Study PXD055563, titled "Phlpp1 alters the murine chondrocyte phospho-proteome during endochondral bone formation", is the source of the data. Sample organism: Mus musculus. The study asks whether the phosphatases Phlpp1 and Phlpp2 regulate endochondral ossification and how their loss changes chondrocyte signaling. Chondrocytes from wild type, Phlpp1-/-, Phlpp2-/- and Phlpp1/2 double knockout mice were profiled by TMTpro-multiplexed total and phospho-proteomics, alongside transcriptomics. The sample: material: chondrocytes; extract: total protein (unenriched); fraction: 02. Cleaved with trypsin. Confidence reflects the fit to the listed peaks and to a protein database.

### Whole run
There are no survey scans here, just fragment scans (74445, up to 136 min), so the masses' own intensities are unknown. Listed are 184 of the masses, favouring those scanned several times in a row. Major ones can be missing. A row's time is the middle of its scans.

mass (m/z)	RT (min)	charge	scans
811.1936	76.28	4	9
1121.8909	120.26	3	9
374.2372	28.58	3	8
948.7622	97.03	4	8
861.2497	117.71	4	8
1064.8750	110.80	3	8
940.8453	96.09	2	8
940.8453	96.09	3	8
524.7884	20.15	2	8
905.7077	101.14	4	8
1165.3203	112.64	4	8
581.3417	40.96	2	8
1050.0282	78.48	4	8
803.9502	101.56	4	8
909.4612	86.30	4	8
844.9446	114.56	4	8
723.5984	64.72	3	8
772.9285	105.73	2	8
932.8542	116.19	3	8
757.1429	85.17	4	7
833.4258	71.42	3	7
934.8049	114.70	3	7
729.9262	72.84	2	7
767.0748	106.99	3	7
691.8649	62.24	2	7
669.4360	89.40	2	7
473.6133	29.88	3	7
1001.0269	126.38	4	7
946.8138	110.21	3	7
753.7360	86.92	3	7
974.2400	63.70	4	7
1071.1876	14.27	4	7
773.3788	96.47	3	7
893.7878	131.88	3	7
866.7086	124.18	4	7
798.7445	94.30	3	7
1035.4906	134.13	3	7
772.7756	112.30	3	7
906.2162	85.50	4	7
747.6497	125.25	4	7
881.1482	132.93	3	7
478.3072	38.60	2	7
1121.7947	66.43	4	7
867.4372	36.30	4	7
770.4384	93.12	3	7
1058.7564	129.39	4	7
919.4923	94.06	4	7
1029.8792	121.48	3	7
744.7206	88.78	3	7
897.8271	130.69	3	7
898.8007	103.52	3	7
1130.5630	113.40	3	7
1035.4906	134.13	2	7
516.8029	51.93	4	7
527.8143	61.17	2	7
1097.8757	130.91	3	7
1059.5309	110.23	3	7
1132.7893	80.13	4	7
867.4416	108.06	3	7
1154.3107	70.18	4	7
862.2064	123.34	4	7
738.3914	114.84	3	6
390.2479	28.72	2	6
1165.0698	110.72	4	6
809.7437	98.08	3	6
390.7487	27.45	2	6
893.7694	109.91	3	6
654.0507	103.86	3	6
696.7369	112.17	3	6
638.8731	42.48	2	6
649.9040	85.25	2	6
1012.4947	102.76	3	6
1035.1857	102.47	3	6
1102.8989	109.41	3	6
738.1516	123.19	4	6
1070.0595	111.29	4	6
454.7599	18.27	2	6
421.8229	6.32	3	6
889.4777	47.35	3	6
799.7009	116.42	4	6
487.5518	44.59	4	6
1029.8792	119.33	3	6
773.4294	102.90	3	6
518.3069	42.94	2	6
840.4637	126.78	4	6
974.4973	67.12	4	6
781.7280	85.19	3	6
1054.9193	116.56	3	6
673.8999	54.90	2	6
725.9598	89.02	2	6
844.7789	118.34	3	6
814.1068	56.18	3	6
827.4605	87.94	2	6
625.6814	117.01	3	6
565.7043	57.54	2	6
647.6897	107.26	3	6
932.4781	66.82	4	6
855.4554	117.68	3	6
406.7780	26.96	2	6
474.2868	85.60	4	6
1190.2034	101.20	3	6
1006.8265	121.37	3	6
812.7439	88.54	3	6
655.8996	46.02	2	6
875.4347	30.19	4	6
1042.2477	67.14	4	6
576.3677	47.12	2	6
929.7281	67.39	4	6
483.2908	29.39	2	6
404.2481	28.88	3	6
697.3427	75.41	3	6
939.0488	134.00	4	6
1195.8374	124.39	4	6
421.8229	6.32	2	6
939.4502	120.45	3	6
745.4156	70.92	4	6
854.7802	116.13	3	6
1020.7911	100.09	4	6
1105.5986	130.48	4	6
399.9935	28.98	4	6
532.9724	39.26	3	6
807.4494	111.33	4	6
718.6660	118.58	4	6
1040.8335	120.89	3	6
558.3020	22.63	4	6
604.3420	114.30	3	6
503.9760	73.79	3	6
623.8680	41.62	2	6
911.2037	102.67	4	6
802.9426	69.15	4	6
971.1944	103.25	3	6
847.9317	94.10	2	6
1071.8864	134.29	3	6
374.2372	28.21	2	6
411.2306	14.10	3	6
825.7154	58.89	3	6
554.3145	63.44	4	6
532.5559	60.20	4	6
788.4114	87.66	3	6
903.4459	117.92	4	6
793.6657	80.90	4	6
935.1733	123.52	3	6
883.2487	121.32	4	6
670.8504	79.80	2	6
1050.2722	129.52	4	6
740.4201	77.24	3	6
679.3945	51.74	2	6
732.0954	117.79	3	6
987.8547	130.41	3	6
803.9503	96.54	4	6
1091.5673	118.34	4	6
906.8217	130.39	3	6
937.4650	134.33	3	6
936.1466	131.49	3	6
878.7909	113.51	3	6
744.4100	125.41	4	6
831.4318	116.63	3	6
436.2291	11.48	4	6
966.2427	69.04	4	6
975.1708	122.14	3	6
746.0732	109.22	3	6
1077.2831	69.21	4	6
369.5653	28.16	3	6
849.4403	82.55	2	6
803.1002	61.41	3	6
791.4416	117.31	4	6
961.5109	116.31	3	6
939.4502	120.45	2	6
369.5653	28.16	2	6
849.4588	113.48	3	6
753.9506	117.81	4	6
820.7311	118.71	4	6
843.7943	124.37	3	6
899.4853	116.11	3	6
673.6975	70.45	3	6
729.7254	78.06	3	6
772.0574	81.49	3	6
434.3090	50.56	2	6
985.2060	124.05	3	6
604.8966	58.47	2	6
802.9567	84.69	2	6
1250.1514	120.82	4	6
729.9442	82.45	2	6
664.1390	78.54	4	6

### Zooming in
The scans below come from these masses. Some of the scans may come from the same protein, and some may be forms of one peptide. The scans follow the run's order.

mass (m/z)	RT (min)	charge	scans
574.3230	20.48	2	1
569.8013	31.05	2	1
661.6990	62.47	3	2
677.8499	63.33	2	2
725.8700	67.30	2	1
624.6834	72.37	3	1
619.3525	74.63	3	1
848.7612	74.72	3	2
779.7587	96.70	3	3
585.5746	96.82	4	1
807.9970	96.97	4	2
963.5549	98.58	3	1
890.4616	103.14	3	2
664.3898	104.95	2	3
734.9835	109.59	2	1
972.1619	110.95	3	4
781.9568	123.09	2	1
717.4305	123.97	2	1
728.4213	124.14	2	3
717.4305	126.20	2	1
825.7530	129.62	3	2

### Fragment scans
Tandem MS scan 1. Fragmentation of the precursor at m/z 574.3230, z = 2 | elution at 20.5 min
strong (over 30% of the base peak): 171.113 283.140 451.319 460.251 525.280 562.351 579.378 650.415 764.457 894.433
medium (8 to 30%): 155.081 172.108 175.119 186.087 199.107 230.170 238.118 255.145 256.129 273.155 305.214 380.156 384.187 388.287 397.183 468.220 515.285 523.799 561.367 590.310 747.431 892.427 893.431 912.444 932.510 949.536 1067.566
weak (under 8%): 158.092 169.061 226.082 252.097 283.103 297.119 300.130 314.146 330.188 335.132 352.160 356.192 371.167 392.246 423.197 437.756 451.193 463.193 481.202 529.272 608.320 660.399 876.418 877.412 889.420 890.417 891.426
Leading candidate: TPGQNAQK(tmtpro) [almost certain, 99%]
What each peak is:
451.319	y1
579.378	y2
650.415	y3
764.457	y4
949.536	y6
523.799	y7++
199.107	b2
256.129	b3
384.187	b4
561.367	y2-H2O
562.351	y2-NH3
747.431	y4-NH3
932.510	y6-NH3
515.285	y7-NH3++
238.118	b3-H2O
481.202	b5-NH3
171.113	a2
356.192	a4
155.081	internal PG
158.092	internal GQ-CO
186.087	internal GQ
283.140	internal PGQ
300.130	internal GQN
314.146	internal QNA
371.167	internal GQNA
397.183	internal PGQN
468.220	internal PGQNA
305.214	whole tag

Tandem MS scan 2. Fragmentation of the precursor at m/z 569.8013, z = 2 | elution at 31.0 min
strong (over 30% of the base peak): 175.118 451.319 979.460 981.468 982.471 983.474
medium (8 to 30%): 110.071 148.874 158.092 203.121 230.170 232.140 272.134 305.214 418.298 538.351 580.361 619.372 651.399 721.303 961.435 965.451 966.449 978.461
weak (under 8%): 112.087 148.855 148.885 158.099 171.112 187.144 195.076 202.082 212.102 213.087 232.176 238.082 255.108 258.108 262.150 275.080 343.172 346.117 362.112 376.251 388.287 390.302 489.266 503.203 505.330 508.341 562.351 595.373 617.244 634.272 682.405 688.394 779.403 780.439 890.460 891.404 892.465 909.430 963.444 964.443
Leading candidate: (tmtpro)-LSNC(cam)ANR [almost certain, 99%]
What each peak is:
175.118	y1
634.272	y5
721.303	y6
418.298	b1
505.330	b2
619.372	b3
779.403	b4
158.092	y1-NH3
272.134	y2-NH3
343.172	y3-NH3
503.203	y4-NH3
617.244	y5-NH3
390.302	a1
112.087	Imm-R-NH3
305.214	whole tag

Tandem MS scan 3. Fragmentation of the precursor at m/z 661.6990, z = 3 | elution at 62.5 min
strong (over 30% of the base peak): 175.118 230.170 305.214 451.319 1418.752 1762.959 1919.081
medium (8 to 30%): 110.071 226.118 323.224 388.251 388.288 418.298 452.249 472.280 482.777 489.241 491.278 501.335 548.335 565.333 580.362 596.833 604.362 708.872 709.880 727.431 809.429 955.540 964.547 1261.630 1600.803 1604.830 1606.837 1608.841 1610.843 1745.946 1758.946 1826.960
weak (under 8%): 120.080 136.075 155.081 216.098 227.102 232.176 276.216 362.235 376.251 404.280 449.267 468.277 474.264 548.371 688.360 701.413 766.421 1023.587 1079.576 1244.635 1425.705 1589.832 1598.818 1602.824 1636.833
Leading candidate: (tmtpro)-M(ox)LPEIDQNK(tmtpro)DR [almost certain, 99%]
What each peak is:
175.118	y1
964.547	y5
482.777	y5++
1079.576	y6
596.833	y7++
1418.752	y9
709.880	y9++
766.421	y10++
452.249	b1
565.333	b2
1261.630	b8
474.264	y5-NH3++
501.335	b2-CH4SO
727.431	b4-CH4SO
955.540	b6-CH4SO
305.214	whole tag

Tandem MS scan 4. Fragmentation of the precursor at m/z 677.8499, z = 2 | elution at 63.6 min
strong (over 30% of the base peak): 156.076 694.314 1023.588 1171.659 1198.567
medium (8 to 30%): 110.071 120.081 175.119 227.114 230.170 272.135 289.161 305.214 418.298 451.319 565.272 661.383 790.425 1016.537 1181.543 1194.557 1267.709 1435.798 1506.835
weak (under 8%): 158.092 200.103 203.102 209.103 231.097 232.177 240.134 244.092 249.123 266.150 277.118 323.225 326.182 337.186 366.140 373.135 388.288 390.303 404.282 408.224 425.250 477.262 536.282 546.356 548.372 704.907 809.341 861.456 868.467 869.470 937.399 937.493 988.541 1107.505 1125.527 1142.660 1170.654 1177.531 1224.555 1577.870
Leading candidate: (tmtpro)-LQDEFENR [almost certain, 99%]
What each peak is:
175.119	y1
289.161	y2
565.272	y4
694.314	y5
809.341	y6
937.399	y7
418.298	b1
546.356	b2
661.383	b3
790.425	b4
937.493	b5
158.092	y1-NH3
272.135	y2-NH3
390.303	a1
373.135	internal QDE
120.081	Imm-F
305.214	whole tag

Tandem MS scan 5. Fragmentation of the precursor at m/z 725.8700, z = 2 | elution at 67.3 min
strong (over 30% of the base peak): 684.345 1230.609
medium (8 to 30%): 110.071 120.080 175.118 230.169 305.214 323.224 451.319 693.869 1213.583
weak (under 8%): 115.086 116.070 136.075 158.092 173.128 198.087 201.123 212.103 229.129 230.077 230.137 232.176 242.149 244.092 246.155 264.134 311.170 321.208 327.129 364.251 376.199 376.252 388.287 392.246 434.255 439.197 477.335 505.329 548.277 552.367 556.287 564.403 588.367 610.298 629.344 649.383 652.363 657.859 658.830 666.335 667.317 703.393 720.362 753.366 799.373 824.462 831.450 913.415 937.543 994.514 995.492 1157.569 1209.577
Leading candidate: (tmtpro)-SLM(ox)DQYFAR [almost certain, 99%]
What each peak is:
175.118	y1
246.155	y2
556.287	y4
684.345	y5
799.373	y6
392.246	b1
505.329	b2
652.363	b3
158.092	y1-NH3
229.129	y2-NH3
376.199	y3-NH3
667.317	y5-NH3
995.492	y8-CH4SO
588.367	b3-CH4SO
703.393	b4-CH4SO
831.450	b5-CH4SO
994.514	b6-CH4SO
364.251	a1
477.335	a2
693.869	precursor-CH4SO++
439.197	internal QYF
120.080	Imm-F
136.075	Imm-Y
305.214	whole tag

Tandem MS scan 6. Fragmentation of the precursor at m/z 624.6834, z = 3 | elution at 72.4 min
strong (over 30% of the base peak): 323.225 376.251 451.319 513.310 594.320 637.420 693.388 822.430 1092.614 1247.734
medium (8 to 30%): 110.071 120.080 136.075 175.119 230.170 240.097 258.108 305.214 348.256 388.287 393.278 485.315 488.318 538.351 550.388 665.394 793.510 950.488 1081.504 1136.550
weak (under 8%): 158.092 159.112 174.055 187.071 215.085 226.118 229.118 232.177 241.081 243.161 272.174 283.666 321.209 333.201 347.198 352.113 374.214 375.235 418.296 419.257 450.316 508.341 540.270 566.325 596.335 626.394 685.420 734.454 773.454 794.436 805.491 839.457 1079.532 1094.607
Leading candidate: (tmtpro)-AW(diox)VEQEGVSVK(tmtpro) [highly likely, 90%]
What each peak is:
451.319	y1
550.388	y2
637.420	y3
793.510	y5
376.251	b1
594.320	b2
693.388	b3
822.430	b4
950.488	b5
1079.532	b6
1136.550	b7
348.256	a1
566.325	a2
665.394	a3
794.436	a4
187.071	internal EG
229.118	internal VE
240.097	internal EQ-H2O
258.108	internal EQ
305.214	whole tag

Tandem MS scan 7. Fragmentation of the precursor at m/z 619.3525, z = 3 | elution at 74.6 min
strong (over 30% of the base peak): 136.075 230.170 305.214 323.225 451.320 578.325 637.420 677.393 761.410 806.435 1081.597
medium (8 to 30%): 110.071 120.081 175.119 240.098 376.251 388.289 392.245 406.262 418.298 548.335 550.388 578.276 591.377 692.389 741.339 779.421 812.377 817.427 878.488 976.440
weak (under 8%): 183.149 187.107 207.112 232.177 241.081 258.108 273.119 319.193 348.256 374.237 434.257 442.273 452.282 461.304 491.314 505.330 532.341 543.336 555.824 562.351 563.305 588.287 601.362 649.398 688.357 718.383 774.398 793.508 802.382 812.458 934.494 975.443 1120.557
Compared with scan 6, the neutral mass is about 15.99 Da lighter. Recurring here: scan 6's b1, y1, y2, y3 and y5. Moved by the same mass: scan 6's b2 to 578.325, b3 to 677.393, b4 to 806.435, b5 to 934.494, b7 to 1120.557.
Leading candidate: (tmtpro)-AW(ox)VEQEGVSVK(tmtpro) [more likely than not, 75%]
What each peak is:
451.320	y1
550.388	y2
637.420	y3
793.508	y5
376.251	b1
578.325	b2
677.393	b3
806.435	b4
934.494	b5
1120.557	b7
348.256	a1
649.398	a3
305.214	whole tag

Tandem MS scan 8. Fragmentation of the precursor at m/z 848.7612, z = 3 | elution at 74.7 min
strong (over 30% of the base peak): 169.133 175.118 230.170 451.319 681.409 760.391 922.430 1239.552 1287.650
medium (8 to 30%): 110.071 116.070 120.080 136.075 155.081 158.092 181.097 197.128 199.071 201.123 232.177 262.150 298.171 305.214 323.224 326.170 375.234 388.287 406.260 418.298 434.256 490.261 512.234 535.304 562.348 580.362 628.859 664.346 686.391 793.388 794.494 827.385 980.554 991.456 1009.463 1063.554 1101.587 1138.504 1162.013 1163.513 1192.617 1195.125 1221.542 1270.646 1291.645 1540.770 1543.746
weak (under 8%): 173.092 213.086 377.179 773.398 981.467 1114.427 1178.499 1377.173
Leading candidate: (tmtpro)-ETEEESETPVEADLTEK(tmtpro) [almost certain, 99%]
What each peak is:
451.319	y1
580.362	y2
681.409	y3
794.494	y4
980.554	y6
434.256	b1
535.304	b2
664.346	b3
793.388	b4
922.430	b5
1009.463	b6
1138.504	b7
1239.552	b8
562.348	y2-H2O
991.456	b6-H2O
1221.542	b8-H2O
406.260	a1
981.467	a6
326.170	internal PVE
512.234	internal PVEAD
305.214	whole tag

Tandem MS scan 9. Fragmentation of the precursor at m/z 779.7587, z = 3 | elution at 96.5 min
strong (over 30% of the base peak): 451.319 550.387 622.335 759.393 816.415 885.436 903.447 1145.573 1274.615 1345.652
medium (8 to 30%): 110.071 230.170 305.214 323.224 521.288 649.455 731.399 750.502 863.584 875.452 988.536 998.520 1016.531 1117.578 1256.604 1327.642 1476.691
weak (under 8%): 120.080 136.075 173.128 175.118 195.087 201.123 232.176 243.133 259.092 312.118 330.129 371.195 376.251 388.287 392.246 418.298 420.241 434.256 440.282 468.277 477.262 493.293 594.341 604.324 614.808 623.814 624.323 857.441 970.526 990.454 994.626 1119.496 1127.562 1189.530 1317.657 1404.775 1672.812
Leading candidate: (tmtpro)-SETHGSLEE(-h2o)AM(ox)LTVVK(tmtpro) [more likely than not, 65%]; (tmtpro)-SETHGSLE(-h2o)EAM(ox)LTVVK(tmtpro) [less likely, 10%]
What each peak is (first sequence):
451.319	y1
550.387	y2
649.455	y3
750.502	y4
863.584	y5
392.246	b1
521.288	b2
622.335	b3
759.393	b4
816.415	b5
903.447	b6
1016.531	b7
1145.573	b8
1256.604	b9
1327.642	b10
604.324	b3-H2O
371.195	b4-H2O++
885.436	b6-H2O
998.520	b7-H2O
1127.562	b8-H2O
493.293	a2
594.341	a3
731.399	a4
875.452	a6
988.536	a7
1117.578	a8
173.128	internal SL-CO
195.087	internal HG
201.123	internal SL
243.133	internal LE
312.118	internal EE(-h2o)A
110.071	Imm-H
305.214	whole tag

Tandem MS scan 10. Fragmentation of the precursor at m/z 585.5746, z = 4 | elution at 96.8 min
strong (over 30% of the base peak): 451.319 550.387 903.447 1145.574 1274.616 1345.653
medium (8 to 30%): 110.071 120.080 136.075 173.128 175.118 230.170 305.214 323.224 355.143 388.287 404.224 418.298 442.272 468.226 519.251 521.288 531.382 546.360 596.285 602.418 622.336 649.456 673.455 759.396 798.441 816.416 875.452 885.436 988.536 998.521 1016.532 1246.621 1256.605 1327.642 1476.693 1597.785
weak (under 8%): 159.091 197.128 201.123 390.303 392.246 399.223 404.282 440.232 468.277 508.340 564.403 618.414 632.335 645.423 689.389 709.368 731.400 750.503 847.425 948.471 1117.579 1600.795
Leading candidate: (tmtpro)-SETHGSLEEAMLTVVK(tmtpro) [almost certain, 99%]
What each peak is:
451.319	y1
550.387	y2
649.456	y3
750.503	y4
392.246	b1
521.288	b2
622.336	b3
759.396	b4
816.416	b5
903.447	b6
1016.532	b7
1145.574	b8
1274.616	b9
1345.653	b10
1476.693	b11
885.436	b6-H2O
998.521	b7-H2O
1256.605	b9-H2O
1327.642	b10-H2O
731.400	a4
875.452	a6
988.536	a7
1117.579	a8
1246.621	a9
173.128	internal SL-CO
201.123	internal SL
110.071	Imm-H
305.214	whole tag

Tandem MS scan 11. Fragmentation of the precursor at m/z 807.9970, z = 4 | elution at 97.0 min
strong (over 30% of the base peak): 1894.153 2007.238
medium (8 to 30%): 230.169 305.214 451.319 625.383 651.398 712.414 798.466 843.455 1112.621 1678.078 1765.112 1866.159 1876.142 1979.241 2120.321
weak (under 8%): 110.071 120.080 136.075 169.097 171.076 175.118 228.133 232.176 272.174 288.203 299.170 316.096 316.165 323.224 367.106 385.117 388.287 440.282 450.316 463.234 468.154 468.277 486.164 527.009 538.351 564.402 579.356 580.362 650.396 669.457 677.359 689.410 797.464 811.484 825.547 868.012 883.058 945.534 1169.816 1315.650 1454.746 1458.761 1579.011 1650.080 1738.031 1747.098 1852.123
Leading candidate: (tmtpro)-K(tmtpro)K(tmtpro)PAGPSVSELIVQAVSSSK(tmtpro) [almost certain, 99%]
What each peak is:
451.319	y1
538.351	y2
625.383	y3
712.414	y4
811.484	y5
1169.816	b2
669.457	b4++
1579.011	b7
527.009	b7+++
1678.078	b8
1765.112	b9
883.058	b9++
1894.153	b10
2007.238	b11
2120.321	b12
1747.098	b9-H2O
1876.142	b10-H2O
1650.080	a8
1866.159	a10
1979.241	a11
169.097	internal PA
228.133	internal VQ
299.170	internal VQA
305.214	whole tag

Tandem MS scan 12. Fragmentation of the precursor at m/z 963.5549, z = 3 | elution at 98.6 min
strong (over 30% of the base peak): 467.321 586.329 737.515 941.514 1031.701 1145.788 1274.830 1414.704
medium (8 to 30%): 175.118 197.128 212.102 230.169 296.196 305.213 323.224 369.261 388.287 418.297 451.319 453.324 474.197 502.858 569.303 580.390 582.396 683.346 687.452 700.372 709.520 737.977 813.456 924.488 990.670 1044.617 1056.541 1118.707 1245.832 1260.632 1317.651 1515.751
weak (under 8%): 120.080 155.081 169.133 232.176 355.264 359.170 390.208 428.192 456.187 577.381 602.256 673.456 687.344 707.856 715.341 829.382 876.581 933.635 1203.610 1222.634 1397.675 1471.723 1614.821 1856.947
Leading candidate: (tmtpro)-K(tmtpro)PVVLEVTPGGFDQINPVTNR [almost certain, 99%]
What each peak is:
175.118	y1
390.208	y3
586.329	y5
700.372	y6
813.456	y7
941.514	y8
1056.541	y9
1203.610	y10
1260.632	y11
1317.651	y12
1414.704	y13
707.856	y13++
1515.751	y14
1614.821	y15
1856.947	y17
737.515	b1
369.261	b1++
933.635	b3
467.321	b3++
1145.788	b5
1274.830	b6
687.452	b7++
737.977	b8++
569.303	y5-NH3
683.346	y6-NH3
924.488	y8-NH3
1397.675	y13-NH3
709.520	a1
155.081	internal PG
169.133	internal PV-CO
197.128	internal PV
212.102	internal NP
296.196	internal PVV
359.170	internal PGGF
474.197	internal PGGFD
602.256	internal PGGFDQ
120.080	Imm-F
305.213	whole tag

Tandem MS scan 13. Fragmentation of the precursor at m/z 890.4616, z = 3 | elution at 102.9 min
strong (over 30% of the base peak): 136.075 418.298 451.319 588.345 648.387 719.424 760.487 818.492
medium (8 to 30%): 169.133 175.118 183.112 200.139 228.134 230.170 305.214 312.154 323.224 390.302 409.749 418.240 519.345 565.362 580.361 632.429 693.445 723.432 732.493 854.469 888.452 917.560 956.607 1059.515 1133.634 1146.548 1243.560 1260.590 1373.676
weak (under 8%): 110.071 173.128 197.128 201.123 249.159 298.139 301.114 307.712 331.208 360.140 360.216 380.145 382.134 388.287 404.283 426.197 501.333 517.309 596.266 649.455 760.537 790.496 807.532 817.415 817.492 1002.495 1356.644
Leading candidate: (tmtpro)-LTEAVVTDYLNSGNANDAVSGVR [almost certain, 99%]
What each peak is:
175.118	y1
331.208	y3
418.240	y4
517.309	y5
588.345	y6
817.415	y8
888.452	y9
1002.495	y10
1059.515	y11
1146.548	y12
1260.590	y13
1373.676	y14
418.298	b1
519.345	b2
648.387	b3
719.424	b4
818.492	b5
917.560	b6
1133.634	b8
1243.560	y13-NH3
1356.644	y14-NH3
501.333	b2-H2O
390.302	a1
790.496	a5
173.128	internal VT-CO
183.112	internal VT-H2O
200.139	internal LN-CO
201.123	internal VT
228.134	internal LN
301.114	internal AND
380.145	internal TDY
136.075	Imm-Y
305.214	whole tag

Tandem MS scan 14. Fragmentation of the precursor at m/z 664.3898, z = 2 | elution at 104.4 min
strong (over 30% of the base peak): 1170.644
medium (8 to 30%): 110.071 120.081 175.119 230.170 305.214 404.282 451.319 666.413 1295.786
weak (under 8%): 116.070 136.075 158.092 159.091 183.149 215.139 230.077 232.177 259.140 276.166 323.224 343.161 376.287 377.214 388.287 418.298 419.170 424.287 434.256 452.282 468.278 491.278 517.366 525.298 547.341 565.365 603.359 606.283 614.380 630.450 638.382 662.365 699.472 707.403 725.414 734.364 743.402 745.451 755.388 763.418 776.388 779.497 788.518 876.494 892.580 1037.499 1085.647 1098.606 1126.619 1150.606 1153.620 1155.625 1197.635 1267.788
Leading candidate: (tmtpro)-FITILC(cam)TR [almost certain, 99%]
What each peak is:
175.119	y1
276.166	y2
662.365	y5
763.418	y6
876.494	y7
452.282	b1
565.365	b2
666.413	b3
779.497	b4
892.580	b5
158.092	y1-NH3
259.140	y2-NH3
419.170	y3-NH3
424.287	a1
120.081	Imm-F
305.214	whole tag

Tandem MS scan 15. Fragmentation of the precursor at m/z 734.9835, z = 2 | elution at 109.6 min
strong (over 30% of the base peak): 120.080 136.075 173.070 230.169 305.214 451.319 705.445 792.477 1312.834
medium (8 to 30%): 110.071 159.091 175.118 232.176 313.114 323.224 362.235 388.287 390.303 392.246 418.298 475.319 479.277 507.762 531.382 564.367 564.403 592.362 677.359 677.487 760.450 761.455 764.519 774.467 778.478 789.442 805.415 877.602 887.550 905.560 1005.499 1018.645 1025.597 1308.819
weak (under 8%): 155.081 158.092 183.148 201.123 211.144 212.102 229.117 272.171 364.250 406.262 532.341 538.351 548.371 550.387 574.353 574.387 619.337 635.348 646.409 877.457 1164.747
Leading candidate: (tmtpro)-SSLISLLK(tmtpro) [highly likely, 85%]; (tmtpro)-SSILSLIK(tmtpro) [less likely, 15%]
What each peak is (first sequence):
451.319	y1
564.403	y2
677.487	y3
764.519	y4
877.602	y5
392.246	b1
479.277	b2
592.362	b3
705.445	b4
792.477	b5
905.560	b6
1018.645	b7
574.353	b3-H2O
774.467	b5-H2O
887.550	b6-H2O
364.250	a1
564.367	a3
305.214	whole tag

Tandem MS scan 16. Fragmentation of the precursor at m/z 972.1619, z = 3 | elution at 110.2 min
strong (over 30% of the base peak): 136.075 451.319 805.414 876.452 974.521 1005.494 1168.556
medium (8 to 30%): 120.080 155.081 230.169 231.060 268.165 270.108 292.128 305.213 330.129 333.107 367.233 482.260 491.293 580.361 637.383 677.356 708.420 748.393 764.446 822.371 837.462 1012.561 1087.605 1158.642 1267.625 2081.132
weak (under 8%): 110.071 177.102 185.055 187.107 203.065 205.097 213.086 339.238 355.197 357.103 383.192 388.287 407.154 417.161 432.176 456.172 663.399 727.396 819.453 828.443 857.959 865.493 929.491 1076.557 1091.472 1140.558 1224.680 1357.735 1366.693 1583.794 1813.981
Leading candidate: DDVSGFVDPGLVLQDAQALHEAGEK(tmtpro) [almost certain, 99%]
What each peak is:
451.319	y1
580.361	y2
637.383	y3
708.420	y4
837.462	y5
974.521	y6
1087.605	y7
1158.642	y8
1357.735	y10
231.060	b2
330.129	b3
417.161	b4
819.453	y5-H2O
1583.794	y12-NH3
456.172	b5-H2O
203.065	a2
268.165	internal PGL
270.108	internal DPG
292.128	internal SGF
367.233	internal PGLV
383.192	internal DPGL
110.071	Imm-H
120.080	Imm-F
305.213	whole tag

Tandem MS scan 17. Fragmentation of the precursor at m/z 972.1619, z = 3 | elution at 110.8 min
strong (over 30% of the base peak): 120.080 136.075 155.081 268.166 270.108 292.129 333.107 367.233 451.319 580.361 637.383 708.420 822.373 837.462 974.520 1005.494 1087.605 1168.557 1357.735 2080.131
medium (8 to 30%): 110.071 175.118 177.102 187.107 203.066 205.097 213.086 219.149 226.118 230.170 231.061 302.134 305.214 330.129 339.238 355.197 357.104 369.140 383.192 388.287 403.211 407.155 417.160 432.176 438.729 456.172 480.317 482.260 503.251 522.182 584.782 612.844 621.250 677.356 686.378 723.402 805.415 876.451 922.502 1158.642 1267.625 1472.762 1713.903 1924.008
The same precursor as scan 16. Shared peaks include that scan's y2, y3, y4, y5, y6, y7, y8 and y10.
Leading candidate: DDVSGFVDPGLVLQDAQALHEAGEK(tmtpro) [almost certain, 99%]
What each peak is:
451.319	y1
580.361	y2
637.383	y3
708.420	y4
837.462	y5
974.520	y6
1087.605	y7
1158.642	y8
1357.735	y10
1472.762	y11
1713.903	y13
2080.131	y17
231.061	b2
330.129	b3
417.160	b4
621.250	b6
456.172	b5-H2O
203.066	a2
302.134	a3
155.081	internal PG
177.102	internal GF-CO
187.107	internal VS
205.097	internal GF
213.086	internal DP
268.166	internal PGL
270.108	internal DPG
292.129	internal SGF
367.233	internal PGLV
383.192	internal DPGL
480.317	internal PGLVL
110.071	Imm-H
120.080	Imm-F
305.214	whole tag

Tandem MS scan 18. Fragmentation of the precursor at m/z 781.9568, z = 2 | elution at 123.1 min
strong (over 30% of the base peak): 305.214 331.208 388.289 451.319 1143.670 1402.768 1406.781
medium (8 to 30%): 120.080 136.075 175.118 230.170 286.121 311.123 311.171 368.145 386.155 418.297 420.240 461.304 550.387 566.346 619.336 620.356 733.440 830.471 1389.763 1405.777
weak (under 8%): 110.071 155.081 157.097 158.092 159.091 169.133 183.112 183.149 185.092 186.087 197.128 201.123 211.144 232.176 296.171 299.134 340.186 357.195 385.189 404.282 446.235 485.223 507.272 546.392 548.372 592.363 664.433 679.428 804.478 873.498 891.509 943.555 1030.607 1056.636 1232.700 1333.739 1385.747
Leading candidate: (tmtpro)-DSLLASLLDGVR [almost certain, 99%]
What each peak is:
175.118	y1
331.208	y3
446.235	y4
830.471	y8
943.555	y9
1056.636	y10
1143.670	y11
420.240	b1
507.272	b2
620.356	b3
733.440	b4
804.478	b5
891.509	b6
1232.700	b9
158.092	y1-NH3
873.498	b6-H2O
592.363	a3
305.214	whole tag

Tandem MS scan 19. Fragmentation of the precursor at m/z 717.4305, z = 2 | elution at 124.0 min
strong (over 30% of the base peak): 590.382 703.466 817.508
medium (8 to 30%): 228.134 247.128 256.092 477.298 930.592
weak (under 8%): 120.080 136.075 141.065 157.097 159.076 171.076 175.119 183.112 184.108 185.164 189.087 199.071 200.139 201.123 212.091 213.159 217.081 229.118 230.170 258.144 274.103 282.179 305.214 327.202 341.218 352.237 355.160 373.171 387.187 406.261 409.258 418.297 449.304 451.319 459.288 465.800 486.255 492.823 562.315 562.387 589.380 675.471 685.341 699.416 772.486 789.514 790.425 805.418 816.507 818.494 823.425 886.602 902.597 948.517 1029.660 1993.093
Leading candidate: (tmtpro)-TALLNLVGTDL [almost certain, 99%]
What each peak is:
247.128	y2
406.261	b1
477.298	b2
590.382	b3
703.466	b4
817.508	b5
930.592	b6
1029.660	b7
229.118	y2-H2O
387.187	y4-H2O
486.255	y5-H2O
459.288	b2-H2O
449.304	a2
562.387	a3
675.471	a4
789.514	a5
902.597	a6
141.065	internal GT-H2O
157.097	internal VG
159.076	internal GT
185.164	internal LV-CO
189.087	internal TD-CO
199.071	internal TD-H2O
200.139	internal LN-CO
213.159	internal LV
217.081	internal TD
228.134	internal LN
256.092	internal GTD-H2O
258.144	internal VGT
274.103	internal GTD
327.202	internal NLV
341.218	internal LLN
373.171	internal VGTD
305.214	whole tag

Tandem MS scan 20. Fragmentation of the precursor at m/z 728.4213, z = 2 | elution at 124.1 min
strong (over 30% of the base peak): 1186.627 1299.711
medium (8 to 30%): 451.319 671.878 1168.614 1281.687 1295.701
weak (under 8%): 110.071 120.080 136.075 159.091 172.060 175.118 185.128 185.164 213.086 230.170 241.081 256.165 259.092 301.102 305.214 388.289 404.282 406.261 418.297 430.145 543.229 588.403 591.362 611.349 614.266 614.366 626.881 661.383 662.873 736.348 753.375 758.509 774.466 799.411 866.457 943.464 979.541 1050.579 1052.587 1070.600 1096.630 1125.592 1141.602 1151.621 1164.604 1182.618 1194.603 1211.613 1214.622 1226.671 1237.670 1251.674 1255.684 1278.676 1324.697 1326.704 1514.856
Leading candidate: (tmtpro)-TALLNLVGTDL and a sodium ion in place of a proton (+21.982 Da), position not fixed by the fragments [about even, 40%]
What each peak is:
753.375	y7
866.457	y8
979.541	y9
1050.579	y10
406.261	b1
736.348	y7-NH3
305.214	whole tag

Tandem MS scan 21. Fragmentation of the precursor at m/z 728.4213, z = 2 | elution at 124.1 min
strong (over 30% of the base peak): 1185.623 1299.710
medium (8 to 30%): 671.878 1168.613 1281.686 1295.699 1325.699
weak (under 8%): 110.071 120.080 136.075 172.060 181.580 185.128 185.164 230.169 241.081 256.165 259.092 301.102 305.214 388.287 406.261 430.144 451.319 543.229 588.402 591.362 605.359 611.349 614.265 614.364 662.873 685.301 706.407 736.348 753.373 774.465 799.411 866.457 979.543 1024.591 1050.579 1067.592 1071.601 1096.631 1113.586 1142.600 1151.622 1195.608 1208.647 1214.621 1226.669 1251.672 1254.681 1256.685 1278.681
Leading candidate: (tmtpro)-TALLNLVGTDL + a sodium ion in place of a proton (+21.982 Da) (site open) [about even, 40%]
What each peak is:
753.373	y7
866.457	y8
979.543	y9
1050.579	y10
406.261	b1
736.348	y7-NH3
305.214	whole tag

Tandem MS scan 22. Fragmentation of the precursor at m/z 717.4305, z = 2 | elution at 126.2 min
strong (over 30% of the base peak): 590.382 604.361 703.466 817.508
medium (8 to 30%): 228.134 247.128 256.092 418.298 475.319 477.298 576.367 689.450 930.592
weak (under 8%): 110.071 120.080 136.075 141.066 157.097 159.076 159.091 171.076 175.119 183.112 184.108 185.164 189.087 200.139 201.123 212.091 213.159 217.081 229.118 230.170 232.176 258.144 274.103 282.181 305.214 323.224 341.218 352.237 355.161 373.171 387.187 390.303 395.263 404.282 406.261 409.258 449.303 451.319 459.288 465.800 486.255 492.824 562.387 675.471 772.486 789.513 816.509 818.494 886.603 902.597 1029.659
The same precursor as scan 19, but 2 min later. Recurring here: scan 19's b1, b2, b3, b4, b5, b6, b7 and y2.
Leading candidate: (tmtpro)-TALLNLVGTDL [almost certain, 99%]
What each peak is:
247.128	y2
406.261	b1
477.298	b2
590.382	b3
703.466	b4
817.508	b5
930.592	b6
1029.659	b7
229.118	y2-H2O
387.187	y4-H2O
486.255	y5-H2O
459.288	b2-H2O
449.303	a2
562.387	a3
675.471	a4
789.513	a5
902.597	a6
141.066	internal GT-H2O
157.097	internal VG
159.076	internal GT
185.164	internal LV-CO
189.087	internal TD-CO
200.139	internal LN-CO
213.159	internal LV
217.081	internal TD
228.134	internal LN
256.092	internal GTD-H2O
258.144	internal VGT
274.103	internal GTD
341.218	internal LLN
373.171	internal VGTD
305.214	whole tag

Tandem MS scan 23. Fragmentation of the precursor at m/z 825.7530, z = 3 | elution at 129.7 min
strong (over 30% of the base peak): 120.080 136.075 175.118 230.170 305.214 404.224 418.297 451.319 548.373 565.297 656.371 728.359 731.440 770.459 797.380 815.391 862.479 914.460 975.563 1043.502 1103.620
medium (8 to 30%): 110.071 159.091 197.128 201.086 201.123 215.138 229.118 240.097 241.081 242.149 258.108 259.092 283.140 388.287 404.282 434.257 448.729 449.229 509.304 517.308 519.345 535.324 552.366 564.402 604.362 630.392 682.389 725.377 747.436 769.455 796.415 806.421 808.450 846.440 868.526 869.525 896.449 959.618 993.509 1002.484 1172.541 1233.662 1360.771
Leading candidate: (tmtpro)-EMYSVEEAEQLMTLISAAR [almost certain, 99%]
What each peak is:
175.118	y1
404.224	y4
517.308	y5
630.392	y6
731.440	y7
862.479	y8
975.563	y9
1103.620	y10
434.257	b1
565.297	b2
728.359	b3
815.391	b4
914.460	b5
1043.502	b6
1172.541	b7
797.380	b4-H2O
896.449	b5-H2O
197.128	internal TL-H2O
201.086	internal EA
201.123	internal IS
215.138	internal TL
229.118	internal VE
240.097	internal EQ-H2O
241.081	internal EE-H2O
242.149	internal QL
258.108	internal EQ
259.092	internal EE
136.075	Imm-Y
305.214	whole tag

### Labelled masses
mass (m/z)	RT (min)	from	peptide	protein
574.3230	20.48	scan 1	TPGQNAQK(tmtpro)	Eif4g2
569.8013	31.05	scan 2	(tmtpro)-LSNC(cam)ANR	Oga
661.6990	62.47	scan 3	(tmtpro)-M(ox)LPEIDQNK(tmtpro)DR	Eif4g2
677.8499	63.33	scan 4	(tmtpro)-LQDEFENR	Eif4g2
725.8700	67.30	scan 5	(tmtpro)-SLM(ox)DQYFAR	Eif4g2
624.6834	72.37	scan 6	(tmtpro)-AW(diox)VEQEGVSVK(tmtpro)	Anxa8
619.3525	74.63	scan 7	(tmtpro)-AW(ox)VEQEGVSVK(tmtpro) (uncertain)	Anxa8, if the peptide is right
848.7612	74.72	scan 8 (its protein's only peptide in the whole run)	(tmtpro)-ETEEESETPVEADLTEK(tmtpro)	Mta3 (rests on one peptide)
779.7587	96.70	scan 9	(tmtpro)-SETHGSLEE(-h2o)AM(ox)LTVVK(tmtpro) (uncertain)	Anxa8, if the peptide is right
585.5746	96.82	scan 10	(tmtpro)-SETHGSLEEAMLTVVK(tmtpro)	Anxa8
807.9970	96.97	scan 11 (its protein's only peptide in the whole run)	(tmtpro)-K(tmtpro)K(tmtpro)PAGPSVSELIVQAVSSSK(tmtpro)	H1-1 (rests on one peptide)
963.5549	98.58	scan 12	(tmtpro)-K(tmtpro)PVVLEVTPGGFDQINPVTNR	Dnajc13
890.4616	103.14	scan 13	(tmtpro)-LTEAVVTDYLNSGNANDAVSGVR	Eif4g2
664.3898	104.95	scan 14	(tmtpro)-FITILC(cam)TR	Anxa8
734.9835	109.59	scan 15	(tmtpro)-SSLISLLK(tmtpro)	Eif4g2 (or a close relative)
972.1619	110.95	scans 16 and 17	DDVSGFVDPGLVLQDAQALHEAGEK(tmtpro)	Anxa8
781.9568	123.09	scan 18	(tmtpro)-DSLLASLLDGVR	Dnajc13
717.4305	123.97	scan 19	(tmtpro)-TALLNLVGTDL	Anxa8
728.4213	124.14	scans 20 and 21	(tmtpro)-TALLNLVGTDL plus a sodium ion in place of a proton (+21.982 Da), site not determined (only a guess)	Anxa8, if the peptide is right
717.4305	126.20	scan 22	(tmtpro)-TALLNLVGTDL	Anxa8
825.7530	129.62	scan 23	(tmtpro)-EMYSVEEAEQLMTLISAAR	Oga

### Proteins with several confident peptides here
- Scans 1, 3, 4, 5, 13 and 15: 6 peptides of Eukaryotic translation initiation factor 4 gamma 2 (Eif4g2, Q62448). These scans cover residues 42-49, 171-178, 272-280, 546-568, 600-607 and 703-713 of its 906 residues. 1 of the peptides could also come from a close relative.
- Scans 2 and 23: 2 peptides of Protein O-GlcNAcase (Oga, Q9EQQ9). These scans cover residues 109-127 and 628-634 of its 916 residues.
- Scans 6, 10, 14, 16, 17, 19 and 22: 5 peptides of Annexin A8 (Anxa8, O35640). These scans cover residues 6-16, 168-192, 201-208, 234-249 and 317-327 of its 327 residues. Scans 7, 9, 20 and 21 may belong here too.
- Scans 12 and 18: 2 peptides of DnaJ heat shock protein family (Hsp40) member C13 (Dnajc13, D4AFX7). These scans cover residues 126-146 and 312-323 of its 2248 residues.